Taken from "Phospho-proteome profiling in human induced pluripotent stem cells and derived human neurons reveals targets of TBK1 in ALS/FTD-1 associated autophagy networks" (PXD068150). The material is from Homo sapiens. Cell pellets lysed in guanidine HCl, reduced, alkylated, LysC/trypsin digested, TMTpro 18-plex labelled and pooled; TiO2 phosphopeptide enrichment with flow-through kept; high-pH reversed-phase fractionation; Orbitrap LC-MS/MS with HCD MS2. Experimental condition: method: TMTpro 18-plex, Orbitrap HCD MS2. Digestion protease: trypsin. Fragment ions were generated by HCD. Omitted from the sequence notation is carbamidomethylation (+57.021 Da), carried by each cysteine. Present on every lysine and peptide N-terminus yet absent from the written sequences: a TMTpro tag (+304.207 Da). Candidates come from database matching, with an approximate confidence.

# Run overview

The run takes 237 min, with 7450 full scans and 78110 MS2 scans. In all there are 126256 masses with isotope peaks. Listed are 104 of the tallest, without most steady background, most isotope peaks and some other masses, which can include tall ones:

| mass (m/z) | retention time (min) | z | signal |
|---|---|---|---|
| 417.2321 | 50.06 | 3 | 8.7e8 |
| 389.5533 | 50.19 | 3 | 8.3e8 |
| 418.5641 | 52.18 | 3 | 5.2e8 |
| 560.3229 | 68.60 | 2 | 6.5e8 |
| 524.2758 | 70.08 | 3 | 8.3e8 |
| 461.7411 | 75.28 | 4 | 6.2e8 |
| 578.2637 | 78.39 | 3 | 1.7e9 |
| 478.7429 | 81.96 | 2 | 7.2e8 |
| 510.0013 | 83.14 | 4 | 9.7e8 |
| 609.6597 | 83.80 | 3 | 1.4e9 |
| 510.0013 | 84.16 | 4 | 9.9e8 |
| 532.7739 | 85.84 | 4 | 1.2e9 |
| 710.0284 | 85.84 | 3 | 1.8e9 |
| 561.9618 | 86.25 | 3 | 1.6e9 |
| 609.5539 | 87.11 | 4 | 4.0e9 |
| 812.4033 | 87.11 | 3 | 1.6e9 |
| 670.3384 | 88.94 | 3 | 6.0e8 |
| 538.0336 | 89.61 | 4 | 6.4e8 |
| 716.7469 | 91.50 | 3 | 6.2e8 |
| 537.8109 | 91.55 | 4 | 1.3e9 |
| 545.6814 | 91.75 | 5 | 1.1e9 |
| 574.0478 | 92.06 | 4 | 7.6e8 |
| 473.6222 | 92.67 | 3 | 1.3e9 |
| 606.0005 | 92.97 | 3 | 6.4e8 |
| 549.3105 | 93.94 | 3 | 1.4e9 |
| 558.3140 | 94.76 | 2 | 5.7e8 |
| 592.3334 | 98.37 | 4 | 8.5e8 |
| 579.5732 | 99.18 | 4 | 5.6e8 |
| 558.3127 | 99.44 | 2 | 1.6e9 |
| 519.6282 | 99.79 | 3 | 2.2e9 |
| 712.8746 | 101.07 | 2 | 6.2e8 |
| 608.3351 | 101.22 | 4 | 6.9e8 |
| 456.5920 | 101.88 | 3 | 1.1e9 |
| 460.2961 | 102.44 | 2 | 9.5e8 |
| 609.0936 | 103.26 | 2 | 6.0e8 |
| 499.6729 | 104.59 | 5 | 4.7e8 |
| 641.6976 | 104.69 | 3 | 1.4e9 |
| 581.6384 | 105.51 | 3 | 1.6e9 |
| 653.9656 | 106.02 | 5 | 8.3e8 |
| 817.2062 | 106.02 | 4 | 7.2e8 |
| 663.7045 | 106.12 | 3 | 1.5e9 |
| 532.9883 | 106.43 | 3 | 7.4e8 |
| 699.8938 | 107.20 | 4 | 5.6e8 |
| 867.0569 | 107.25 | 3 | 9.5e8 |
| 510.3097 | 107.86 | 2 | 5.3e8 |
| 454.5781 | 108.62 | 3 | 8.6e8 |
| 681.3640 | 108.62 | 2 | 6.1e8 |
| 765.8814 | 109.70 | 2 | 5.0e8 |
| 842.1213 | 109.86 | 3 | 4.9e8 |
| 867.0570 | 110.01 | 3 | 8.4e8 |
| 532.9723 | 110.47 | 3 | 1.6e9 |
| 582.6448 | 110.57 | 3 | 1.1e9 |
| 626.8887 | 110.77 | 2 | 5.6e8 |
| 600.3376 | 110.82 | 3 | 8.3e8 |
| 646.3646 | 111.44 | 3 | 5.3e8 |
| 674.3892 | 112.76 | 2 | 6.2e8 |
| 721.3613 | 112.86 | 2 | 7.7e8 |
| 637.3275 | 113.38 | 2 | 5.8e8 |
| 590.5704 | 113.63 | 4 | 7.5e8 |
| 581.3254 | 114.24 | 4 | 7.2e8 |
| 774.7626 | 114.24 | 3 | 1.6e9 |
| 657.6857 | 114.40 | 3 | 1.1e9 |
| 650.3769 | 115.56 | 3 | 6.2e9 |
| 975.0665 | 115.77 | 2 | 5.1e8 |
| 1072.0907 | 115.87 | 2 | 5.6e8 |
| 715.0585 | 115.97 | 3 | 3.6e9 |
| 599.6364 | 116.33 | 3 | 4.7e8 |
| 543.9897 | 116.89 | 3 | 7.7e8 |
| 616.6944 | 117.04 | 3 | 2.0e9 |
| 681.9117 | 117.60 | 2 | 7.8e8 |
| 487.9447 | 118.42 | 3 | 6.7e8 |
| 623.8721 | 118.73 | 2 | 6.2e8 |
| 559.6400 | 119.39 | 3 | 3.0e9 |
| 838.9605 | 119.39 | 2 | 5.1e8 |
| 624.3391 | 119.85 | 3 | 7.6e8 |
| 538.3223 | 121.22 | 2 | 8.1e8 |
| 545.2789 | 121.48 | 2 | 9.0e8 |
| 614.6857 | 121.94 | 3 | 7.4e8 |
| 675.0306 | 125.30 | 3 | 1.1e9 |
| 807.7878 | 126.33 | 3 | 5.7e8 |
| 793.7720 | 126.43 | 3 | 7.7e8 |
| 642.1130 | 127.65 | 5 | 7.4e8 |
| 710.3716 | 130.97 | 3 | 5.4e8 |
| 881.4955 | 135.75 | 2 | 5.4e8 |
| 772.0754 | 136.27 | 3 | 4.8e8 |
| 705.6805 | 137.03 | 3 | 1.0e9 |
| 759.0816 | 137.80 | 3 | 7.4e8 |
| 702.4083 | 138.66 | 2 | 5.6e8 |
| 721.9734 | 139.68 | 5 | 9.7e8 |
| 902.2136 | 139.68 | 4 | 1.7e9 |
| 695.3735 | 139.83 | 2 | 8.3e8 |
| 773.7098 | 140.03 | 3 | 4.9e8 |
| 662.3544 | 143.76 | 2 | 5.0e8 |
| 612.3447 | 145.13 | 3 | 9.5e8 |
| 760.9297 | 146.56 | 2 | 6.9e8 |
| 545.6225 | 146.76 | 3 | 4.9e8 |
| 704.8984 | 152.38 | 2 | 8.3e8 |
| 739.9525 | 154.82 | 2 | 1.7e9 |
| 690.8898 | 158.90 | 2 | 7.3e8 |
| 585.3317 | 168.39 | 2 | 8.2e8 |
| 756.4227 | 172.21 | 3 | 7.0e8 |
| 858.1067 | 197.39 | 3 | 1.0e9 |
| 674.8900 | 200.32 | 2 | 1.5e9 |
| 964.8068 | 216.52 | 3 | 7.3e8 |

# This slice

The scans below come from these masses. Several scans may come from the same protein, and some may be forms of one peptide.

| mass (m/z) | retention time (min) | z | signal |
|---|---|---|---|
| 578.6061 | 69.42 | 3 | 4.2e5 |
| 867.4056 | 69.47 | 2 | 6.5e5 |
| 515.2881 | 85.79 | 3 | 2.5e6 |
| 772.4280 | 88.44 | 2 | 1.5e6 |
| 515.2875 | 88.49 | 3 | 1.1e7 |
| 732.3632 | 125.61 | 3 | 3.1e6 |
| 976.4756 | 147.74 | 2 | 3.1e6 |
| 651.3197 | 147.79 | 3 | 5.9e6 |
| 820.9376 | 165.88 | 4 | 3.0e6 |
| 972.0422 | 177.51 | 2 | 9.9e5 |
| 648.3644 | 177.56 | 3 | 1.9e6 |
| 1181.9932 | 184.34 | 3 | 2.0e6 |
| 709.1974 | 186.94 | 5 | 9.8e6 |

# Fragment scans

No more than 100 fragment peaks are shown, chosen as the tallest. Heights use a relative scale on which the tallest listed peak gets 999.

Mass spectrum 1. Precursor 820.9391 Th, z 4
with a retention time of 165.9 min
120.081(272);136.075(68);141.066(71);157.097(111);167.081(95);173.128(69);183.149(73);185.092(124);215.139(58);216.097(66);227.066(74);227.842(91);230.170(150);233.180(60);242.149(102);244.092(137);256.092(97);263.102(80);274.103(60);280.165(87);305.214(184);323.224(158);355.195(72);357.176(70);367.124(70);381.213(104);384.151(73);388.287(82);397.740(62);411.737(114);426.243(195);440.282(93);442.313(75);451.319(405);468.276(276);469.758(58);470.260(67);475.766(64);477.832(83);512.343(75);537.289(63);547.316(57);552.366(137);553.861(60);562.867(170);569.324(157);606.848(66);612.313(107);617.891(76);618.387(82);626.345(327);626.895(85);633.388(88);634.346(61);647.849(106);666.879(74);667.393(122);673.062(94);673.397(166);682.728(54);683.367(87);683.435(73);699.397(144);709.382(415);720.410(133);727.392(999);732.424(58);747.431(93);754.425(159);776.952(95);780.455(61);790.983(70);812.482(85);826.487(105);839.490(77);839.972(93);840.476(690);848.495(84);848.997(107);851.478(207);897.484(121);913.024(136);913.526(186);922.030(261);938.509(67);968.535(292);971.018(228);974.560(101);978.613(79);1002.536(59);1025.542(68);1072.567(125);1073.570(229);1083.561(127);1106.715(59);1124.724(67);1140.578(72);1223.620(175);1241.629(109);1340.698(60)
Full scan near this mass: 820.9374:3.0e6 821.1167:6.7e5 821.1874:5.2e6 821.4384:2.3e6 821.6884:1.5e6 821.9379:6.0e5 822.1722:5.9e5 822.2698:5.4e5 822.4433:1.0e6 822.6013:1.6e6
Top hit: YTGTLQDGTVFDTNIQTS(ph)AKK
Chance of being right: 90%
Not ruled out: YTGTLQDGTVFDTNIQT(ph)SAKK 5%
Protein: Peptidyl-prolyl cis-trans isomerase FKBP3 (FKBP3, Q00688)
What each peak is under the best match: 451.319 (y1), 442.313 (y2(2+)), 477.832 (y3(2+)), 732.424 (y7(2+)), 839.972 (y9(2+)), 897.484 (y10(2+)), 971.018 (y11(2+)), 468.276 (b1), 569.324 (b2), 626.345 (b3), 727.392 (b4), 840.476 (b5), 968.535 (b6), 1083.561 (b7), 1140.578 (b8), 1241.629 (b9), 1340.698 (b10), 512.343 (y4-H3PO4(2+)), 1124.724 (y5-H3PO4), 562.867 (y5-H3PO4(2+)), 626.895 (y6-H3PO4(2+)), 666.879 (y6-H2O(2+)), 683.435 (y7-H3PO4(2+)), 790.983 (y9-H3PO4(2+)), 848.495 (y10-H3PO4(2+)), 922.030 (y11-H3PO4(2+)), 709.382 (b4-H2O), 1223.620 (b9-H2O), 440.282 (a1), 699.397 (a4), 812.482 (a5), 215.139 (internal-TL), 216.097 (internal-TN), 242.149 (internal-LQ), 244.092 (internal-QD), 256.092 (internal-DGT-H2O), 263.102 (internal-FD), 274.103 (internal-DGT), 357.176 (internal-LQD), 120.081 (immonium F), 136.075 (immonium Y), 305.214 (whole tag), 848.997 (y10-H3PO4(2+) 13C)

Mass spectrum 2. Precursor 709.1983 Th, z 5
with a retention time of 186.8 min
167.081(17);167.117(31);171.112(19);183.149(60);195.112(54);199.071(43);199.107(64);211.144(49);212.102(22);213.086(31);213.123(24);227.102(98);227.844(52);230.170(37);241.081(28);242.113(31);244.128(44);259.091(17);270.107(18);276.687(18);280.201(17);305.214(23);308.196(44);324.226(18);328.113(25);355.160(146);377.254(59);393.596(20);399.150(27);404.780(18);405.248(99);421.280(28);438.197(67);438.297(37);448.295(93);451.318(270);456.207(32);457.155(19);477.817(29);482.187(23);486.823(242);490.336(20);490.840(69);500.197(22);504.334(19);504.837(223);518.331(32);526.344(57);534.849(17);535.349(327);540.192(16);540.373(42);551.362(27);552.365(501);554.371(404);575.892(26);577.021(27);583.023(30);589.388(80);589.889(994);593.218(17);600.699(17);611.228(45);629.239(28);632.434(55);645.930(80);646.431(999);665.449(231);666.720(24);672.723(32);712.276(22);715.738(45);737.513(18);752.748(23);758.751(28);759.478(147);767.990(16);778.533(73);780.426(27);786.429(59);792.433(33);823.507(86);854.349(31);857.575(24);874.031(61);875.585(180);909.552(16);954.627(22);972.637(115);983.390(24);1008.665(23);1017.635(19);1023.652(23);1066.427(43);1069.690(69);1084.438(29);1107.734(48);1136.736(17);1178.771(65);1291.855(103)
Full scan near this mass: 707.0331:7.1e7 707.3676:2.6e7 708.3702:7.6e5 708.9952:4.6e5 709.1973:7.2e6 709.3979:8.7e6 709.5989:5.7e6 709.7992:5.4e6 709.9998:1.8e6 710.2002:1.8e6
Top hit: KASLVALPEQTASEEET(ph)PPPLLTK
Chance of being right: 80%
Not ruled out: KASLVALPEQTAS(ph)EEETPPPLLTK 15%
Protein: Apoptotic chromatin condensation inducer in the nucleus (ACIN1, Q9UKV3)
What each peak is under the best match: 451.318 (y1), 552.365 (y2), 276.687 (y2(2+)), 665.449 (y3), 778.533 (y4), 875.585 (y5), 438.297 (y5(2+)), 972.637 (y6), 486.823 (y6(2+)), 1069.690 (y7), 535.349 (y7(2+)), 737.513 (b1), 404.780 (b2(2+)), 448.295 (b3(2+)), 1008.665 (b4), 504.837 (b4(2+)), 1107.734 (b5), 554.371 (b5(2+)), 1178.771 (b6), 589.889 (b6(2+)), 1291.855 (b7), 646.431 (b7(2+)), 759.478 (b9(2+)), 823.507 (b10(2+)), 874.031 (b11(2+)), 909.552 (b12(2+)), 324.226 (y3-H2O(2+)), 857.575 (y5-H2O), 954.627 (y6-H2O), 477.817 (y6-H2O(2+)), 526.344 (y7-H2O(2+)), 167.117 (internal-PP-CO), 171.112 (internal-VA), 183.149 (internal-LP-CO), 195.112 (internal-PP), 199.107 (internal-PE-CO), 211.144 (internal-LP), 227.102 (internal-PE), 241.081 (internal-EE-H2O), 259.091 (internal-EE), 308.196 (internal-PPL), 355.160 (internal-PEQ), 405.248 (internal-PPPL), 421.280 (internal-PPLL), 456.207 (internal-PEQT), 518.331 (internal-PPPLL), 305.214 (whole tag)

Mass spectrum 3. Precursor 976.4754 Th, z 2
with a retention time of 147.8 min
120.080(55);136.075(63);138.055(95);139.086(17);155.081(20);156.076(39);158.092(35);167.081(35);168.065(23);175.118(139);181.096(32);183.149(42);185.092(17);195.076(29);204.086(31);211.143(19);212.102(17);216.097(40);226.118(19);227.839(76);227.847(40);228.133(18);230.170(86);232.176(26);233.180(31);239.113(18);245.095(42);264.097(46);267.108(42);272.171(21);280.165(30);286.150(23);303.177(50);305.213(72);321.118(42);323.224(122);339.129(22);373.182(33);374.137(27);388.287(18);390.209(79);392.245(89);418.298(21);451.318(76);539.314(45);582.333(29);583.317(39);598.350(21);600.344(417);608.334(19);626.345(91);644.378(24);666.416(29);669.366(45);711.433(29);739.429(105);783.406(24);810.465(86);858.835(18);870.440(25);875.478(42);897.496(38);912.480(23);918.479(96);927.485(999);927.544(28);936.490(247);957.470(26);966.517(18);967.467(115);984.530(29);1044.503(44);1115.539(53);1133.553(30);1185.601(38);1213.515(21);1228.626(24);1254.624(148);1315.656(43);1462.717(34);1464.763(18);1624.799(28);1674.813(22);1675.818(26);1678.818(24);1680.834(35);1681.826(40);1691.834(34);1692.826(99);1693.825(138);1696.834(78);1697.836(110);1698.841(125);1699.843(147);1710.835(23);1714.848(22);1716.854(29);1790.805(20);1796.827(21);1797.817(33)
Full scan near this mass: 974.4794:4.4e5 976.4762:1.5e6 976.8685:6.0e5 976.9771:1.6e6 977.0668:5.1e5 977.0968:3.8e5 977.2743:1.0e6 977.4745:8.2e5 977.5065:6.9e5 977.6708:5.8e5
Top hit: SFSLASSSNS(ph)PISQR
Chance of being right: 99%
Protein: Oxysterol-binding protein-related protein 11 (OSBPL11, Q9BXB4)
What each peak is: 175.118 (y1), 303.177 (y2), 390.209 (y3), 600.344 (y5), 1213.515 (y11), 392.245 (b1), 539.314 (b2), 626.345 (b3), 739.429 (b4), 810.465 (b5), 897.496 (b6), 984.530 (b7), 1185.601 (b9), 158.092 (y1-NH3), 286.150 (y2-NH3), 373.182 (y3-NH3), 582.333 (y5-H2O), 583.317 (y5-NH3), 669.366 (y6-H3PO4), 783.406 (y7-H3PO4), 870.440 (y8-H3PO4), 957.470 (y9-H3PO4), 1044.503 (y10-H3PO4), 1115.539 (y11-H3PO4), 1228.626 (y12-H3PO4), 1315.656 (y13-H3PO4), 1462.717 (y14-H3PO4), 608.334 (b3-H2O), 966.517 (b7-H2O), 1254.624 (b10-H3PO4), 1464.763 (b12-H3PO4), 598.350 (a3), 711.433 (a4), 927.485 (prec-H3PO4(2+)), 967.467 (prec-H2O(2+)), 183.149 (internal-PI-CO), 211.143 (internal-PI), 216.097 (internal-SQ), 120.080 (immonium F), 305.213 (whole tag)

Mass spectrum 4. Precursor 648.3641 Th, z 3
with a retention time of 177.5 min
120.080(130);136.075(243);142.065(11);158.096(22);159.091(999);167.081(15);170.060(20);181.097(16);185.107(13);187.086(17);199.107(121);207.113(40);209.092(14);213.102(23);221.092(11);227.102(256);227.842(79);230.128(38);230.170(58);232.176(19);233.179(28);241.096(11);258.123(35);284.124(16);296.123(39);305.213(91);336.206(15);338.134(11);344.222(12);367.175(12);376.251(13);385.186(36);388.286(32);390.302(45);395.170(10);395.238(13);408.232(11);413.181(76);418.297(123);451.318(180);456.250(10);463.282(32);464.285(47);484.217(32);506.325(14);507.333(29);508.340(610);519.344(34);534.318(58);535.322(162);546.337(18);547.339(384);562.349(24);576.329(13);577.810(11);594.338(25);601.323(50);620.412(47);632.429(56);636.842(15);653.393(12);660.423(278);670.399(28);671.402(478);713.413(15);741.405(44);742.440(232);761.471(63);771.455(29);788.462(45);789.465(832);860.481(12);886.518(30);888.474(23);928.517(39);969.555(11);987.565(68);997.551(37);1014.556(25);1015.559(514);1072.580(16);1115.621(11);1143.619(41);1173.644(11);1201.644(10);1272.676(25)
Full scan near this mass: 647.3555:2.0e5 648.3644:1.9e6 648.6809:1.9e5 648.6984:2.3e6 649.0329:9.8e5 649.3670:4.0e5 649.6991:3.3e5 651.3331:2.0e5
Top hit: LEIEPEWAYGK
Chance of being right: 99%
Protein: Peptidyl-prolyl cis-trans isomerase FKBP3 (FKBP3, Q00688)
What each peak is: 451.318 (y1), 508.340 (y2), 671.402 (y3), 336.206 (y3(2+)), 742.440 (y4), 928.517 (y5), 577.810 (y7(2+)), 418.297 (b1), 547.339 (b2), 660.423 (b3), 789.465 (b4), 886.518 (b5), 1015.559 (b6), 1201.644 (b7), 1272.676 (b8), 653.393 (y3-H2O), 456.250 (y5-NH3(2+)), 771.455 (b4-H2O), 997.551 (b6-H2O), 390.302 (a1), 519.344 (a2), 632.429 (a3), 761.471 (a4), 987.565 (a6), 1173.644 (a7), 199.107 (internal-EP-CO), 209.092 (internal-EP-H2O), 221.092 (internal-YG), 227.102 (internal-EP), 230.128 (internal-WA-CO), 258.123 (internal-WA), 395.170 (internal-PEW-H2O), 413.181 (internal-PEW), 484.217 (internal-PEWA), 136.075 (immonium Y), 159.091 (immonium W), 305.213 (whole tag)

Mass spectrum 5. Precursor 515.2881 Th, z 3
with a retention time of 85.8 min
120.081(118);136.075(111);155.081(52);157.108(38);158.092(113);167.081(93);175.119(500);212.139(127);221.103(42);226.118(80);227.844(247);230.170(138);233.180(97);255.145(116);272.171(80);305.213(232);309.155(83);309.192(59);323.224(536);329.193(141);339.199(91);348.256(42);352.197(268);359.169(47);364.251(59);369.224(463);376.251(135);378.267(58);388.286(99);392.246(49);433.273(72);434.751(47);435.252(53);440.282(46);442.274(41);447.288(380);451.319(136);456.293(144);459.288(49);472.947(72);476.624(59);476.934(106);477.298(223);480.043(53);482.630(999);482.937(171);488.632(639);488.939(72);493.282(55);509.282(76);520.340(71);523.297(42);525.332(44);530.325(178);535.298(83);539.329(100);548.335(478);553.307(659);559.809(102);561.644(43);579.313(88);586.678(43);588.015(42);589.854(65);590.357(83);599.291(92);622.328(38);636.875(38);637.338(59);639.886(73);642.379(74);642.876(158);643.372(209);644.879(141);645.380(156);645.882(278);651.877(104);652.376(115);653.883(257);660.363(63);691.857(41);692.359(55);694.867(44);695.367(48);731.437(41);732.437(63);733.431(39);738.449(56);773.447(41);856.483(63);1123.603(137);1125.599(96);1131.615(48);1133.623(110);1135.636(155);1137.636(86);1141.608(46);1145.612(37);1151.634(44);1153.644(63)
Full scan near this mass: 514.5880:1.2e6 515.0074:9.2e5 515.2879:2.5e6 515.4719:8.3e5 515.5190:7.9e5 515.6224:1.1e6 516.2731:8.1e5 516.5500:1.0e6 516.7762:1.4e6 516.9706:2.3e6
Top hit: SKS(ph)PSPPR
Chance of being right: 98%
Protein: Apoptotic chromatin condensation inducer in the nucleus (ACIN1, Q9UKV3)
What each peak is: 175.119 (y1), 272.171 (y2), 369.224 (y3), 553.307 (y5), 392.246 (b1), 157.108 (y1-H2O), 158.092 (y1-NH3), 255.145 (y2-NH3), 352.197 (y3-NH3), 535.298 (y5-H2O), 622.328 (y6-H3PO4), 447.288 (b3-H3PO4(2+)), 539.329 (b5-H3PO4(2+)), 579.313 (b5-H2O(2+)), 364.251 (a1), 482.630 (prec-H3PO4(3+)), 509.282 (prec-H2O(3+)), 305.213 (whole tag)

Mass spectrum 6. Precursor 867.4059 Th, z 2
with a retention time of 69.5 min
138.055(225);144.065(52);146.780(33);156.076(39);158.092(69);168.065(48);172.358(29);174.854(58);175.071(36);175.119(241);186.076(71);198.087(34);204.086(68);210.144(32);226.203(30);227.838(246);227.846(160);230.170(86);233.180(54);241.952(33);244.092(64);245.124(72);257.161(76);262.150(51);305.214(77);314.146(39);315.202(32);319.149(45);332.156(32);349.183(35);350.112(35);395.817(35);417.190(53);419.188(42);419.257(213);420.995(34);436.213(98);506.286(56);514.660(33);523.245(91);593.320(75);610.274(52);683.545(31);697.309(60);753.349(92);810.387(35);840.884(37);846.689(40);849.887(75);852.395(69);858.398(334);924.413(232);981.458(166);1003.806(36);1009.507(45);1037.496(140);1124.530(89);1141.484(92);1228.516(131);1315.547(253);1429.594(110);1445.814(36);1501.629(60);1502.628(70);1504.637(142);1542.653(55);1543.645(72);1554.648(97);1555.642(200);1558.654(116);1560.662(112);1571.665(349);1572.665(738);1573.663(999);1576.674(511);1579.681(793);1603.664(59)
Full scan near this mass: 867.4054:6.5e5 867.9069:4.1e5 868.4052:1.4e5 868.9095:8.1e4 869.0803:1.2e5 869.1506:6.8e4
Top hit: NSSCGGGISSSSSSR
Chance of being right: 99%
Protein: Oxysterol-binding protein-related protein 11 (OSBPL11, Q9BXB4)
What each peak is: 175.119 (y1), 262.150 (y2), 349.183 (y3), 436.213 (y4), 523.245 (y5), 610.274 (y6), 697.309 (y7), 981.458 (y11), 1141.484 (y12), 1228.516 (y13), 1315.547 (y14), 419.257 (b1), 506.286 (b2), 593.320 (b3), 753.349 (b4), 924.413 (b7), 1037.496 (b8), 1124.530 (b9), 158.092 (y1-NH3), 245.124 (y2-NH3), 332.156 (y3-NH3), 419.188 (y4-NH3), 1542.653 (b14-NH3), 1009.507 (a8), 858.398 (prec-H2O(2+)), 305.214 (whole tag), 1543.645 (b14-NH3 13C)

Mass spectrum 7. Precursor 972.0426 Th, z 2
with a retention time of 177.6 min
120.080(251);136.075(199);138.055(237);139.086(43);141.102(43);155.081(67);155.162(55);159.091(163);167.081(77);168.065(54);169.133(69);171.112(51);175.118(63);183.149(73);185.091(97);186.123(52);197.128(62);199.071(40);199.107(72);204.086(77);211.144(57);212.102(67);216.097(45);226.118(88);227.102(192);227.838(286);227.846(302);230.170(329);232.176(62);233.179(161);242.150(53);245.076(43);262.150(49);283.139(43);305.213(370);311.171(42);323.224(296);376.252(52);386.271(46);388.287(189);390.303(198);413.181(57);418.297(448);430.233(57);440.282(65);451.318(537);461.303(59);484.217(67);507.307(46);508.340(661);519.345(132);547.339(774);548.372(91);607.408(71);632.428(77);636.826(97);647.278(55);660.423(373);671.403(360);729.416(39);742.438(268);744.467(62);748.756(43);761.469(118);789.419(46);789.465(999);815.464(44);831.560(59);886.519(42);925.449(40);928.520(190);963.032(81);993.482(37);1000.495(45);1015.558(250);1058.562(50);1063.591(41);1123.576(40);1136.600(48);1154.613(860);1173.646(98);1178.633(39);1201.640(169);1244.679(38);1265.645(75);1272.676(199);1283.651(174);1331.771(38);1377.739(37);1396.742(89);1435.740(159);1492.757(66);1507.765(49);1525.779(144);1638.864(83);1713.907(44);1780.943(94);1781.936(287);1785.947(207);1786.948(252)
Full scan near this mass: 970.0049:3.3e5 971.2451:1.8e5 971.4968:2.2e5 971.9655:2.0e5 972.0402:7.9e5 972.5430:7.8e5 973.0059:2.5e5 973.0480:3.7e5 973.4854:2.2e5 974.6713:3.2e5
Same neutral mass as scan 4, at another charge and at about the same time. The peaks in common include scan 4's b6, b7, b8, y1, y2, y3, y4 and y5.
Top hit: LEIEPEWAYGK
Chance of being right: 99%
Protein: Peptidyl-prolyl cis-trans isomerase FKBP3 (FKBP3, Q00688)
What each peak is: 451.318 (y1), 508.340 (y2), 671.403 (y3), 742.438 (y4), 928.520 (y5), 1154.613 (y7), 1283.651 (y8), 1396.742 (y9), 1525.779 (y10), 418.297 (b1), 547.339 (b2), 660.423 (b3), 789.465 (b4), 886.519 (b5), 1015.558 (b6), 1201.640 (b7), 1272.676 (b8), 1435.740 (b9), 1492.757 (b10), 1136.600 (y7-H2O), 1265.645 (y8-H2O), 1507.765 (y10-H2O), 390.303 (a1), 519.345 (a2), 632.428 (a3), 761.469 (a4), 1173.646 (a7), 1244.679 (a8), 963.032 (prec-H2O(2+)), 199.107 (internal-EP-CO), 227.102 (internal-EP), 413.181 (internal-PEW), 484.217 (internal-PEWA), 647.278 (internal-PEWAY), 136.075 (immonium Y), 159.091 (immonium W), 305.213 (whole tag)

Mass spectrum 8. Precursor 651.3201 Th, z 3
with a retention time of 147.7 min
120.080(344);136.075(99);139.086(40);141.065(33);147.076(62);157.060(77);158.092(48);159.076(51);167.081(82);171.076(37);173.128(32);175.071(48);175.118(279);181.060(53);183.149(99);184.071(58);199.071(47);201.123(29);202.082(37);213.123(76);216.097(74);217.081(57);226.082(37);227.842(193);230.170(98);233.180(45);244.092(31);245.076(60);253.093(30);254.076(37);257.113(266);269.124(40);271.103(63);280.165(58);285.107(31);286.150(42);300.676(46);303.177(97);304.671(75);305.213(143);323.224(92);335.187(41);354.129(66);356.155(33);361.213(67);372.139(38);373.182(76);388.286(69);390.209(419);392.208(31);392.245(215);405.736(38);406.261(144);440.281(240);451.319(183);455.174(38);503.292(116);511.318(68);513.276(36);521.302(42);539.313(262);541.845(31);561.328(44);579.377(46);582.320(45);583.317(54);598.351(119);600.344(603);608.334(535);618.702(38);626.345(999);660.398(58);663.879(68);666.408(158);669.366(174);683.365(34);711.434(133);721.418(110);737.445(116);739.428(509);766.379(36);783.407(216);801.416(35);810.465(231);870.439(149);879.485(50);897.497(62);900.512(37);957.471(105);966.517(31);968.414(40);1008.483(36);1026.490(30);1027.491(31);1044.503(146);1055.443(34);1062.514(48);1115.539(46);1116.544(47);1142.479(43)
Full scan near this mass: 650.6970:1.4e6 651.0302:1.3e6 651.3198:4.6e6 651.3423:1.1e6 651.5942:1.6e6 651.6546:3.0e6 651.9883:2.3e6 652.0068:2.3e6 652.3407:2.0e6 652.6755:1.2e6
Same neutral mass as scan 3, at another charge and at about the same time. The peaks in common include scan 3's b3, b4, b5, b6, y1, y2, y3 and y5.
Top hit: SFSLASSSNS(ph)PISQR
Chance of being right: 99%
Protein: Oxysterol-binding protein-related protein 11 (OSBPL11, Q9BXB4)
What each peak is: 175.118 (y1), 303.177 (y2), 390.209 (y3), 503.292 (y4), 600.344 (y5), 300.676 (y5(2+)), 968.414 (y8), 1055.443 (y9), 1142.479 (y10), 392.245 (b1), 539.313 (b2), 626.345 (b3), 739.428 (b4), 810.465 (b5), 897.497 (b6), 158.092 (y1-NH3), 286.150 (y2-NH3), 373.182 (y3-NH3), 583.317 (y5-NH3), 669.366 (y6-H3PO4), 335.187 (y6-H3PO4(2+)), 783.407 (y7-H3PO4), 392.208 (y7-H3PO4(2+)), 870.439 (y8-H3PO4), 957.471 (y9-H3PO4), 1044.503 (y10-H3PO4), 1115.539 (y11-H3PO4), 521.302 (b2-H2O), 608.334 (b3-H2O), 721.418 (b4-H2O), 879.485 (b6-H2O), 966.517 (b7-H2O), 511.318 (a2), 598.351 (a3), 711.434 (a4), 141.065 (internal-AS-H2O), 147.076 (internal-SS-CO), 157.060 (internal-SS-H2O), 159.076 (internal-AS), 173.128 (internal-SL-CO), 175.071 (internal-SS), 184.071 (internal-SN-H2O), 201.123 (internal-SL), 202.082 (internal-SN), 216.097 (internal-SQ), 120.080 (immonium F), 305.213 (whole tag), 1116.544 (y11-H3PO4 13C)

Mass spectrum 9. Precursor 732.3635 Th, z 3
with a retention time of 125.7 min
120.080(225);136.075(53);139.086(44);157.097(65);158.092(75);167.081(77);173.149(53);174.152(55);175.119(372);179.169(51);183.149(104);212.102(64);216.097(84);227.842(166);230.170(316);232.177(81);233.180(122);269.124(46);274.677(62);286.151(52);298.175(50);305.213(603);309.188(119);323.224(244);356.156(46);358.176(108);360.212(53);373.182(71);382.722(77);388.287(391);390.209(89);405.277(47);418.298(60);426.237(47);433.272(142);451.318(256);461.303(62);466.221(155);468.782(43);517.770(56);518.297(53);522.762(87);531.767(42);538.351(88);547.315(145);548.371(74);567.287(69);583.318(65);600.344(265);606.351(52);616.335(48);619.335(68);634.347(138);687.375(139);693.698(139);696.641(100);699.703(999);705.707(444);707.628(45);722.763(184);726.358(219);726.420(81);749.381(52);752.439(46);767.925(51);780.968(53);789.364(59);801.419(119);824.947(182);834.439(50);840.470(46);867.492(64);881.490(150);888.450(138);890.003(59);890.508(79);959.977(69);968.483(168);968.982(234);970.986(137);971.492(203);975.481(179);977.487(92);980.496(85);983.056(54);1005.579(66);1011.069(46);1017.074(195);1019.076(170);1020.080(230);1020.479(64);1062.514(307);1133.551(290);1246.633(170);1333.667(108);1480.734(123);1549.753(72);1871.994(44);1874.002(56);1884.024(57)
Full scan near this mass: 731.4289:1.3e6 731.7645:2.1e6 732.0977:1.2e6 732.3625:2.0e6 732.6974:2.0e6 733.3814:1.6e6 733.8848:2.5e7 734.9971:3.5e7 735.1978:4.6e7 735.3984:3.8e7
Against scan 8, this peptide measures about 243.13 Da heavier. Shared peaks include scan 8's y1, y3 and y5.
Top hit: SRS(ph)FSLASSSNSPISQR
Chance of being right: 85%
Not ruled out: S(ph)RSFSLASSSNSPISQR 15%
Protein: Oxysterol-binding protein-related protein 11 (OSBPL11, Q9BXB4)
What each peak is under the best match: 175.119 (y1), 390.209 (y3), 600.344 (y5), 687.375 (y6), 801.419 (y7), 888.450 (y8), 975.481 (y9), 1246.633 (y12), 1333.667 (y13), 1480.734 (y14), 274.677 (b2(2+)), 358.176 (b3(2+)), 531.767 (b6(2+)), 567.287 (b7(2+)), 158.092 (y1-NH3), 286.151 (y2-NH3), 373.182 (y3-NH3), 583.318 (y5-NH3), 1549.753 (y15-H3PO4), 309.188 (b3-H3PO4(2+)), 382.722 (b4-H3PO4(2+)), 426.237 (b5-H3PO4(2+)), 466.221 (b5-H2O(2+)), 522.762 (b6-H2O(2+)), 518.297 (b7-H3PO4(2+)), 749.381 (b12-H3PO4(2+)), 789.364 (b12-H2O(2+)), 699.703 (prec-H3PO4(3+)), 726.358 (prec-H2O(3+)), 298.175 (internal-SPI), 120.080 (immonium F), 305.213 (whole tag)

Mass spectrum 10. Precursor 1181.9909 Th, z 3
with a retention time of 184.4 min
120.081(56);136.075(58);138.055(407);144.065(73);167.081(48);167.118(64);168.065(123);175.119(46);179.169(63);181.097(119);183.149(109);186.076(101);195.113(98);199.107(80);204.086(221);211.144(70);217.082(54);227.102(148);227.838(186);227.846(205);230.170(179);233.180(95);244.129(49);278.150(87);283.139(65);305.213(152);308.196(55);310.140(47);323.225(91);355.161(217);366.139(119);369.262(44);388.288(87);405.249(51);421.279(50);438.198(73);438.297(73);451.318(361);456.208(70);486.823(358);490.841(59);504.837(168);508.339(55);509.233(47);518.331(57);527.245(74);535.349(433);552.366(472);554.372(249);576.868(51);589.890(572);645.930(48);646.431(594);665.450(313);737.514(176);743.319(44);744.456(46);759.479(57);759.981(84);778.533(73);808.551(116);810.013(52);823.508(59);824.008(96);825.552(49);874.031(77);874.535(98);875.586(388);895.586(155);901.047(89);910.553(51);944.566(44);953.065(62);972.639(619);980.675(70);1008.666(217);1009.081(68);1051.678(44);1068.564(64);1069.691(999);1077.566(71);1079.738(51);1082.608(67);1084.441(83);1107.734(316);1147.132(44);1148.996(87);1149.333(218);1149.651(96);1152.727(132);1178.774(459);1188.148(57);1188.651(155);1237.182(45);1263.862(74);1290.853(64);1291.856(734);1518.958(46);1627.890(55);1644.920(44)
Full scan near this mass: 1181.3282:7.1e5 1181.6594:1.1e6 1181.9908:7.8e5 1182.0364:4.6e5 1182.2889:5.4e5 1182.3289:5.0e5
Top hit: KASLVALPEQTASEEET(ph)PPPLLTK via the M+2 peak
Chance of being right: 99%
Protein: Apoptotic chromatin condensation inducer in the nucleus (ACIN1, Q9UKV3)
What each peak is: 451.318 (y1), 552.366 (y2), 665.450 (y3), 778.533 (y4), 875.586 (y5), 438.297 (y5(2+)), 972.639 (y6), 486.823 (y6(2+)), 1069.691 (y7), 535.349 (y7(2+)), 737.514 (b1), 369.262 (b1(2+)), 808.551 (b2), 895.586 (b3), 1008.666 (b4), 504.837 (b4(2+)), 1107.734 (b5), 554.372 (b5(2+)), 1178.774 (b6), 589.890 (b6(2+)), 1291.856 (b7), 646.431 (b7(2+)), 759.479 (b9(2+)), 823.508 (b10(2+)), 874.031 (b11(2+)), 953.065 (b13(2+)), 1051.678 (y7-H2O), 1152.727 (y8-H3PO4), 576.868 (y8-H3PO4(2+)), 1009.081 (b14-NH3(2+)), 1188.148 (b17-H3PO4(2+)), 980.675 (a4), 1079.738 (a5), 1263.862 (a7), 167.118 (internal-PP-CO), 183.149 (internal-LP-CO), 195.113 (internal-PP), 199.107 (internal-PE-CO), 211.144 (internal-LP), 217.082 (internal-SE), 227.102 (internal-PE), 308.196 (internal-PPL), 355.161 (internal-PEQ), 405.249 (internal-PPPL), 421.279 (internal-PPLL), 456.208 (internal-PEQT), 518.331 (internal-PPPLL), 527.245 (internal-PEQTA), 305.213 (whole tag), 759.981 (b9(2+) 13C), 824.008 (b10(2+) 13C), 874.535 (b11(2+) 13C), 1188.651 (b17-H3PO4(2+) 13C)

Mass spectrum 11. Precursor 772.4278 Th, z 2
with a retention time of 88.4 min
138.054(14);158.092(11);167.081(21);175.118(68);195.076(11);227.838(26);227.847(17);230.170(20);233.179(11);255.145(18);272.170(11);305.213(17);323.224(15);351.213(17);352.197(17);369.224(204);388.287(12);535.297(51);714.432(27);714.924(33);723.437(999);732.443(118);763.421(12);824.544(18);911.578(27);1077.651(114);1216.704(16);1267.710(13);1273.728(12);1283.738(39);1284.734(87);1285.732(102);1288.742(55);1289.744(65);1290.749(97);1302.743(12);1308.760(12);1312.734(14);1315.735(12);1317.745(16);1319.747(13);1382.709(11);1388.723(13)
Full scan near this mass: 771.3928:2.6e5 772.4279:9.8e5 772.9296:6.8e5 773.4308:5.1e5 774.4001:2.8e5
The same neutral mass as scan 5, at another charge, but 3 min later. A modification may sit on another residue here, which would move the fragments between the two sites. Shared peaks include that scan's y1, y2 and y3.
Top hit: SKSPS(ph)PPR
Chance of being right: 99%
Protein: Apoptotic chromatin condensation inducer in the nucleus (ACIN1, Q9UKV3)
What each peak is: 175.118 (y1), 272.170 (y2), 369.224 (y3), 824.544 (b2), 911.578 (b3), 158.092 (y1-NH3), 255.145 (y2-NH3), 351.213 (y3-H2O), 352.197 (y3-NH3), 535.297 (y5-H3PO4), 1077.651 (b5-H3PO4), 723.437 (prec-H3PO4(2+)), 763.421 (prec-H2O(2+)), 305.213 (whole tag)

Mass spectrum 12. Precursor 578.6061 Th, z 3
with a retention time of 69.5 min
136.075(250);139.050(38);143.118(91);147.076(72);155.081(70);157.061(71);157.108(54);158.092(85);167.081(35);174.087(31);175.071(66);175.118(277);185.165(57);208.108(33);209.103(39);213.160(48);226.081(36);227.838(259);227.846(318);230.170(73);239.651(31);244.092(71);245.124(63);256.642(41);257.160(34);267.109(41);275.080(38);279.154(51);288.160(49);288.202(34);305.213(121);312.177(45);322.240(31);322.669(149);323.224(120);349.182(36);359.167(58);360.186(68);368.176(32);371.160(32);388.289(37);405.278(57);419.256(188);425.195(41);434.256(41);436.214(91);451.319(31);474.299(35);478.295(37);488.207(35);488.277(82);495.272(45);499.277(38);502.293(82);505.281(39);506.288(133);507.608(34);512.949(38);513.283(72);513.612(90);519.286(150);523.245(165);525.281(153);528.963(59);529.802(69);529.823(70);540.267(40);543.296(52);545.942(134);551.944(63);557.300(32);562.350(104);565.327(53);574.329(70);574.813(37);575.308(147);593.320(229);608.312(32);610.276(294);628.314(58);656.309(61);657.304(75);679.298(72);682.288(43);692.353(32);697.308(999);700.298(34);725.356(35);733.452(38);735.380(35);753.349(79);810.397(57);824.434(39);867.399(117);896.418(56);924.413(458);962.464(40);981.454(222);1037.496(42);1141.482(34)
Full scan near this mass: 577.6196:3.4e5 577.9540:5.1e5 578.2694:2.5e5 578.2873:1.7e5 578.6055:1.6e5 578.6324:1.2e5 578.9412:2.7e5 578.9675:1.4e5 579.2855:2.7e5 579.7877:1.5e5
Same neutral mass as scan 6, in a different charge state and at about the same time. Recurring here: scan 6's y1, y3, y4, y5, y6, y7, y11 and y12.
Top hit: NSSCGGGISSSSSSR
Chance of being right: 99%
Protein: Oxysterol-binding protein-related protein 11 (OSBPL11, Q9BXB4)
What each peak is: 175.118 (y1), 349.182 (y3), 436.214 (y4), 523.245 (y5), 610.276 (y6), 697.308 (y7), 810.397 (y8), 981.454 (y11), 1141.482 (y12), 419.256 (b1), 506.288 (b2), 593.320 (b3), 753.349 (b4), 867.399 (b6), 924.413 (b7), 1037.496 (b8), 157.108 (y1-H2O), 158.092 (y1-NH3), 245.124 (y2-NH3), 679.298 (y7-H2O), 488.277 (b2-H2O), 575.308 (b3-H2O), 478.295 (a2), 565.327 (a3), 725.356 (a4), 896.418 (a7), 147.076 (internal-SS-CO), 157.061 (internal-SS-H2O), 175.071 (internal-SS), 275.080 (internal-CGG), 305.213 (whole tag)

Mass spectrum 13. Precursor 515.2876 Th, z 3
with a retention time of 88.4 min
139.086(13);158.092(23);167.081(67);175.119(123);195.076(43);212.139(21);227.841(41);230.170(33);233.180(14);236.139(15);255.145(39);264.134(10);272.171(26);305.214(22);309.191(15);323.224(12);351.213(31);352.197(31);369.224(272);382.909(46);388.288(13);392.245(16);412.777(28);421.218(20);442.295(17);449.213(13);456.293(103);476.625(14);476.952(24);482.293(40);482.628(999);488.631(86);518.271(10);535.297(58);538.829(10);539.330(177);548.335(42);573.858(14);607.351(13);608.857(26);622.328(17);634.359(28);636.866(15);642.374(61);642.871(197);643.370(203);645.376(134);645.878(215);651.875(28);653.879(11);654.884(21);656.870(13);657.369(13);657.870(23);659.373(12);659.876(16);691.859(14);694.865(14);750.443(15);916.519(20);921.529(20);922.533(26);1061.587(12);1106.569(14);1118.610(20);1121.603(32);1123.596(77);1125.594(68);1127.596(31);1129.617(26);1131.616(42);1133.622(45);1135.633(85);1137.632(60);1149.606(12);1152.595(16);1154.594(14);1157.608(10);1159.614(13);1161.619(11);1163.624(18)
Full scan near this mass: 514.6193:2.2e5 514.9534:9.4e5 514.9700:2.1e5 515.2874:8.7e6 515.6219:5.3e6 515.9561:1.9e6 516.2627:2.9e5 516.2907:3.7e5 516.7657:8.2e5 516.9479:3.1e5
Same neutral mass as scan 11, in a different charge state and at about the same time. Shared peaks include that scan's y1, y2 and y3.
Top hit: SKSPS(ph)PPR
Chance of being right: 98%
Protein: Apoptotic chromatin condensation inducer in the nucleus (ACIN1, Q9UKV3)
What each peak is: 175.119 (y1), 272.171 (y2), 369.224 (y3), 392.245 (b1), 412.777 (b2(2+)), 456.293 (b3(2+)), 158.092 (y1-NH3), 255.145 (y2-NH3), 351.213 (y3-H2O), 352.197 (y3-NH3), 535.297 (y5-H3PO4), 622.328 (y6-H3PO4), 1157.608 (b5-H2O), 539.330 (b5-H3PO4(2+)), 482.628 (prec-H3PO4(3+)), 305.214 (whole tag)

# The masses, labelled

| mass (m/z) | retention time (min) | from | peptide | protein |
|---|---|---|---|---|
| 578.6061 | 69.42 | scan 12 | NSSCGGGISSSSSSR | OSBPL11 |
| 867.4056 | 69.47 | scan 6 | NSSCGGGISSSSSSR | OSBPL11 |
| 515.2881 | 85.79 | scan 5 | SKS(ph)PSPPR | ACIN1 |
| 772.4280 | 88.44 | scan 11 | SKSPS(ph)PPR | ACIN1 |
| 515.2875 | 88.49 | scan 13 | SKSPS(ph)PPR | ACIN1 |
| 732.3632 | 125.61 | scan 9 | SRS(ph)FSLASSSNSPISQR (site uncertain) | OSBPL11 |
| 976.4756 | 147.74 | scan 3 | SFSLASSSNS(ph)PISQR | OSBPL11 |
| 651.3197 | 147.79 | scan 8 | SFSLASSSNS(ph)PISQR | OSBPL11 |
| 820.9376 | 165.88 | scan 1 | YTGTLQDGTVFDTNIQTS(ph)AKK (site uncertain) | FKBP3 |
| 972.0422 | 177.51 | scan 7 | LEIEPEWAYGK | FKBP3 |
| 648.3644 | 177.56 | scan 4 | LEIEPEWAYGK | FKBP3 |
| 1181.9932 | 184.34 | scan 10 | KASLVALPEQTASEEET(ph)PPPLLTK via the M+2 peak | ACIN1 |
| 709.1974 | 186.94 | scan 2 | KASLVALPEQTASEEET(ph)PPPLLTK (site uncertain) | ACIN1 |

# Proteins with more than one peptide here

- Scans 1, 4 and 7: 2 peptides of Peptidyl-prolyl cis-trans isomerase FKBP3 (FKBP3, Q00688). These scans cover residues 135-155 and 190-200 of its 224 residues.
- Scans 2, 5, 10, 11 and 13: 2 peptides of Apoptotic chromatin condensation inducer in the nucleus (ACIN1, Q9UKV3). These scans cover residues 384-391 and 398-421 of its 1341 residues.
- Scans 3, 6, 8, 9 and 12: 3 peptides of Oxysterol-binding protein-related protein 11 (OSBPL11, Q9BXB4). These scans cover residues 31-45 and 170-186 of its 747 residues.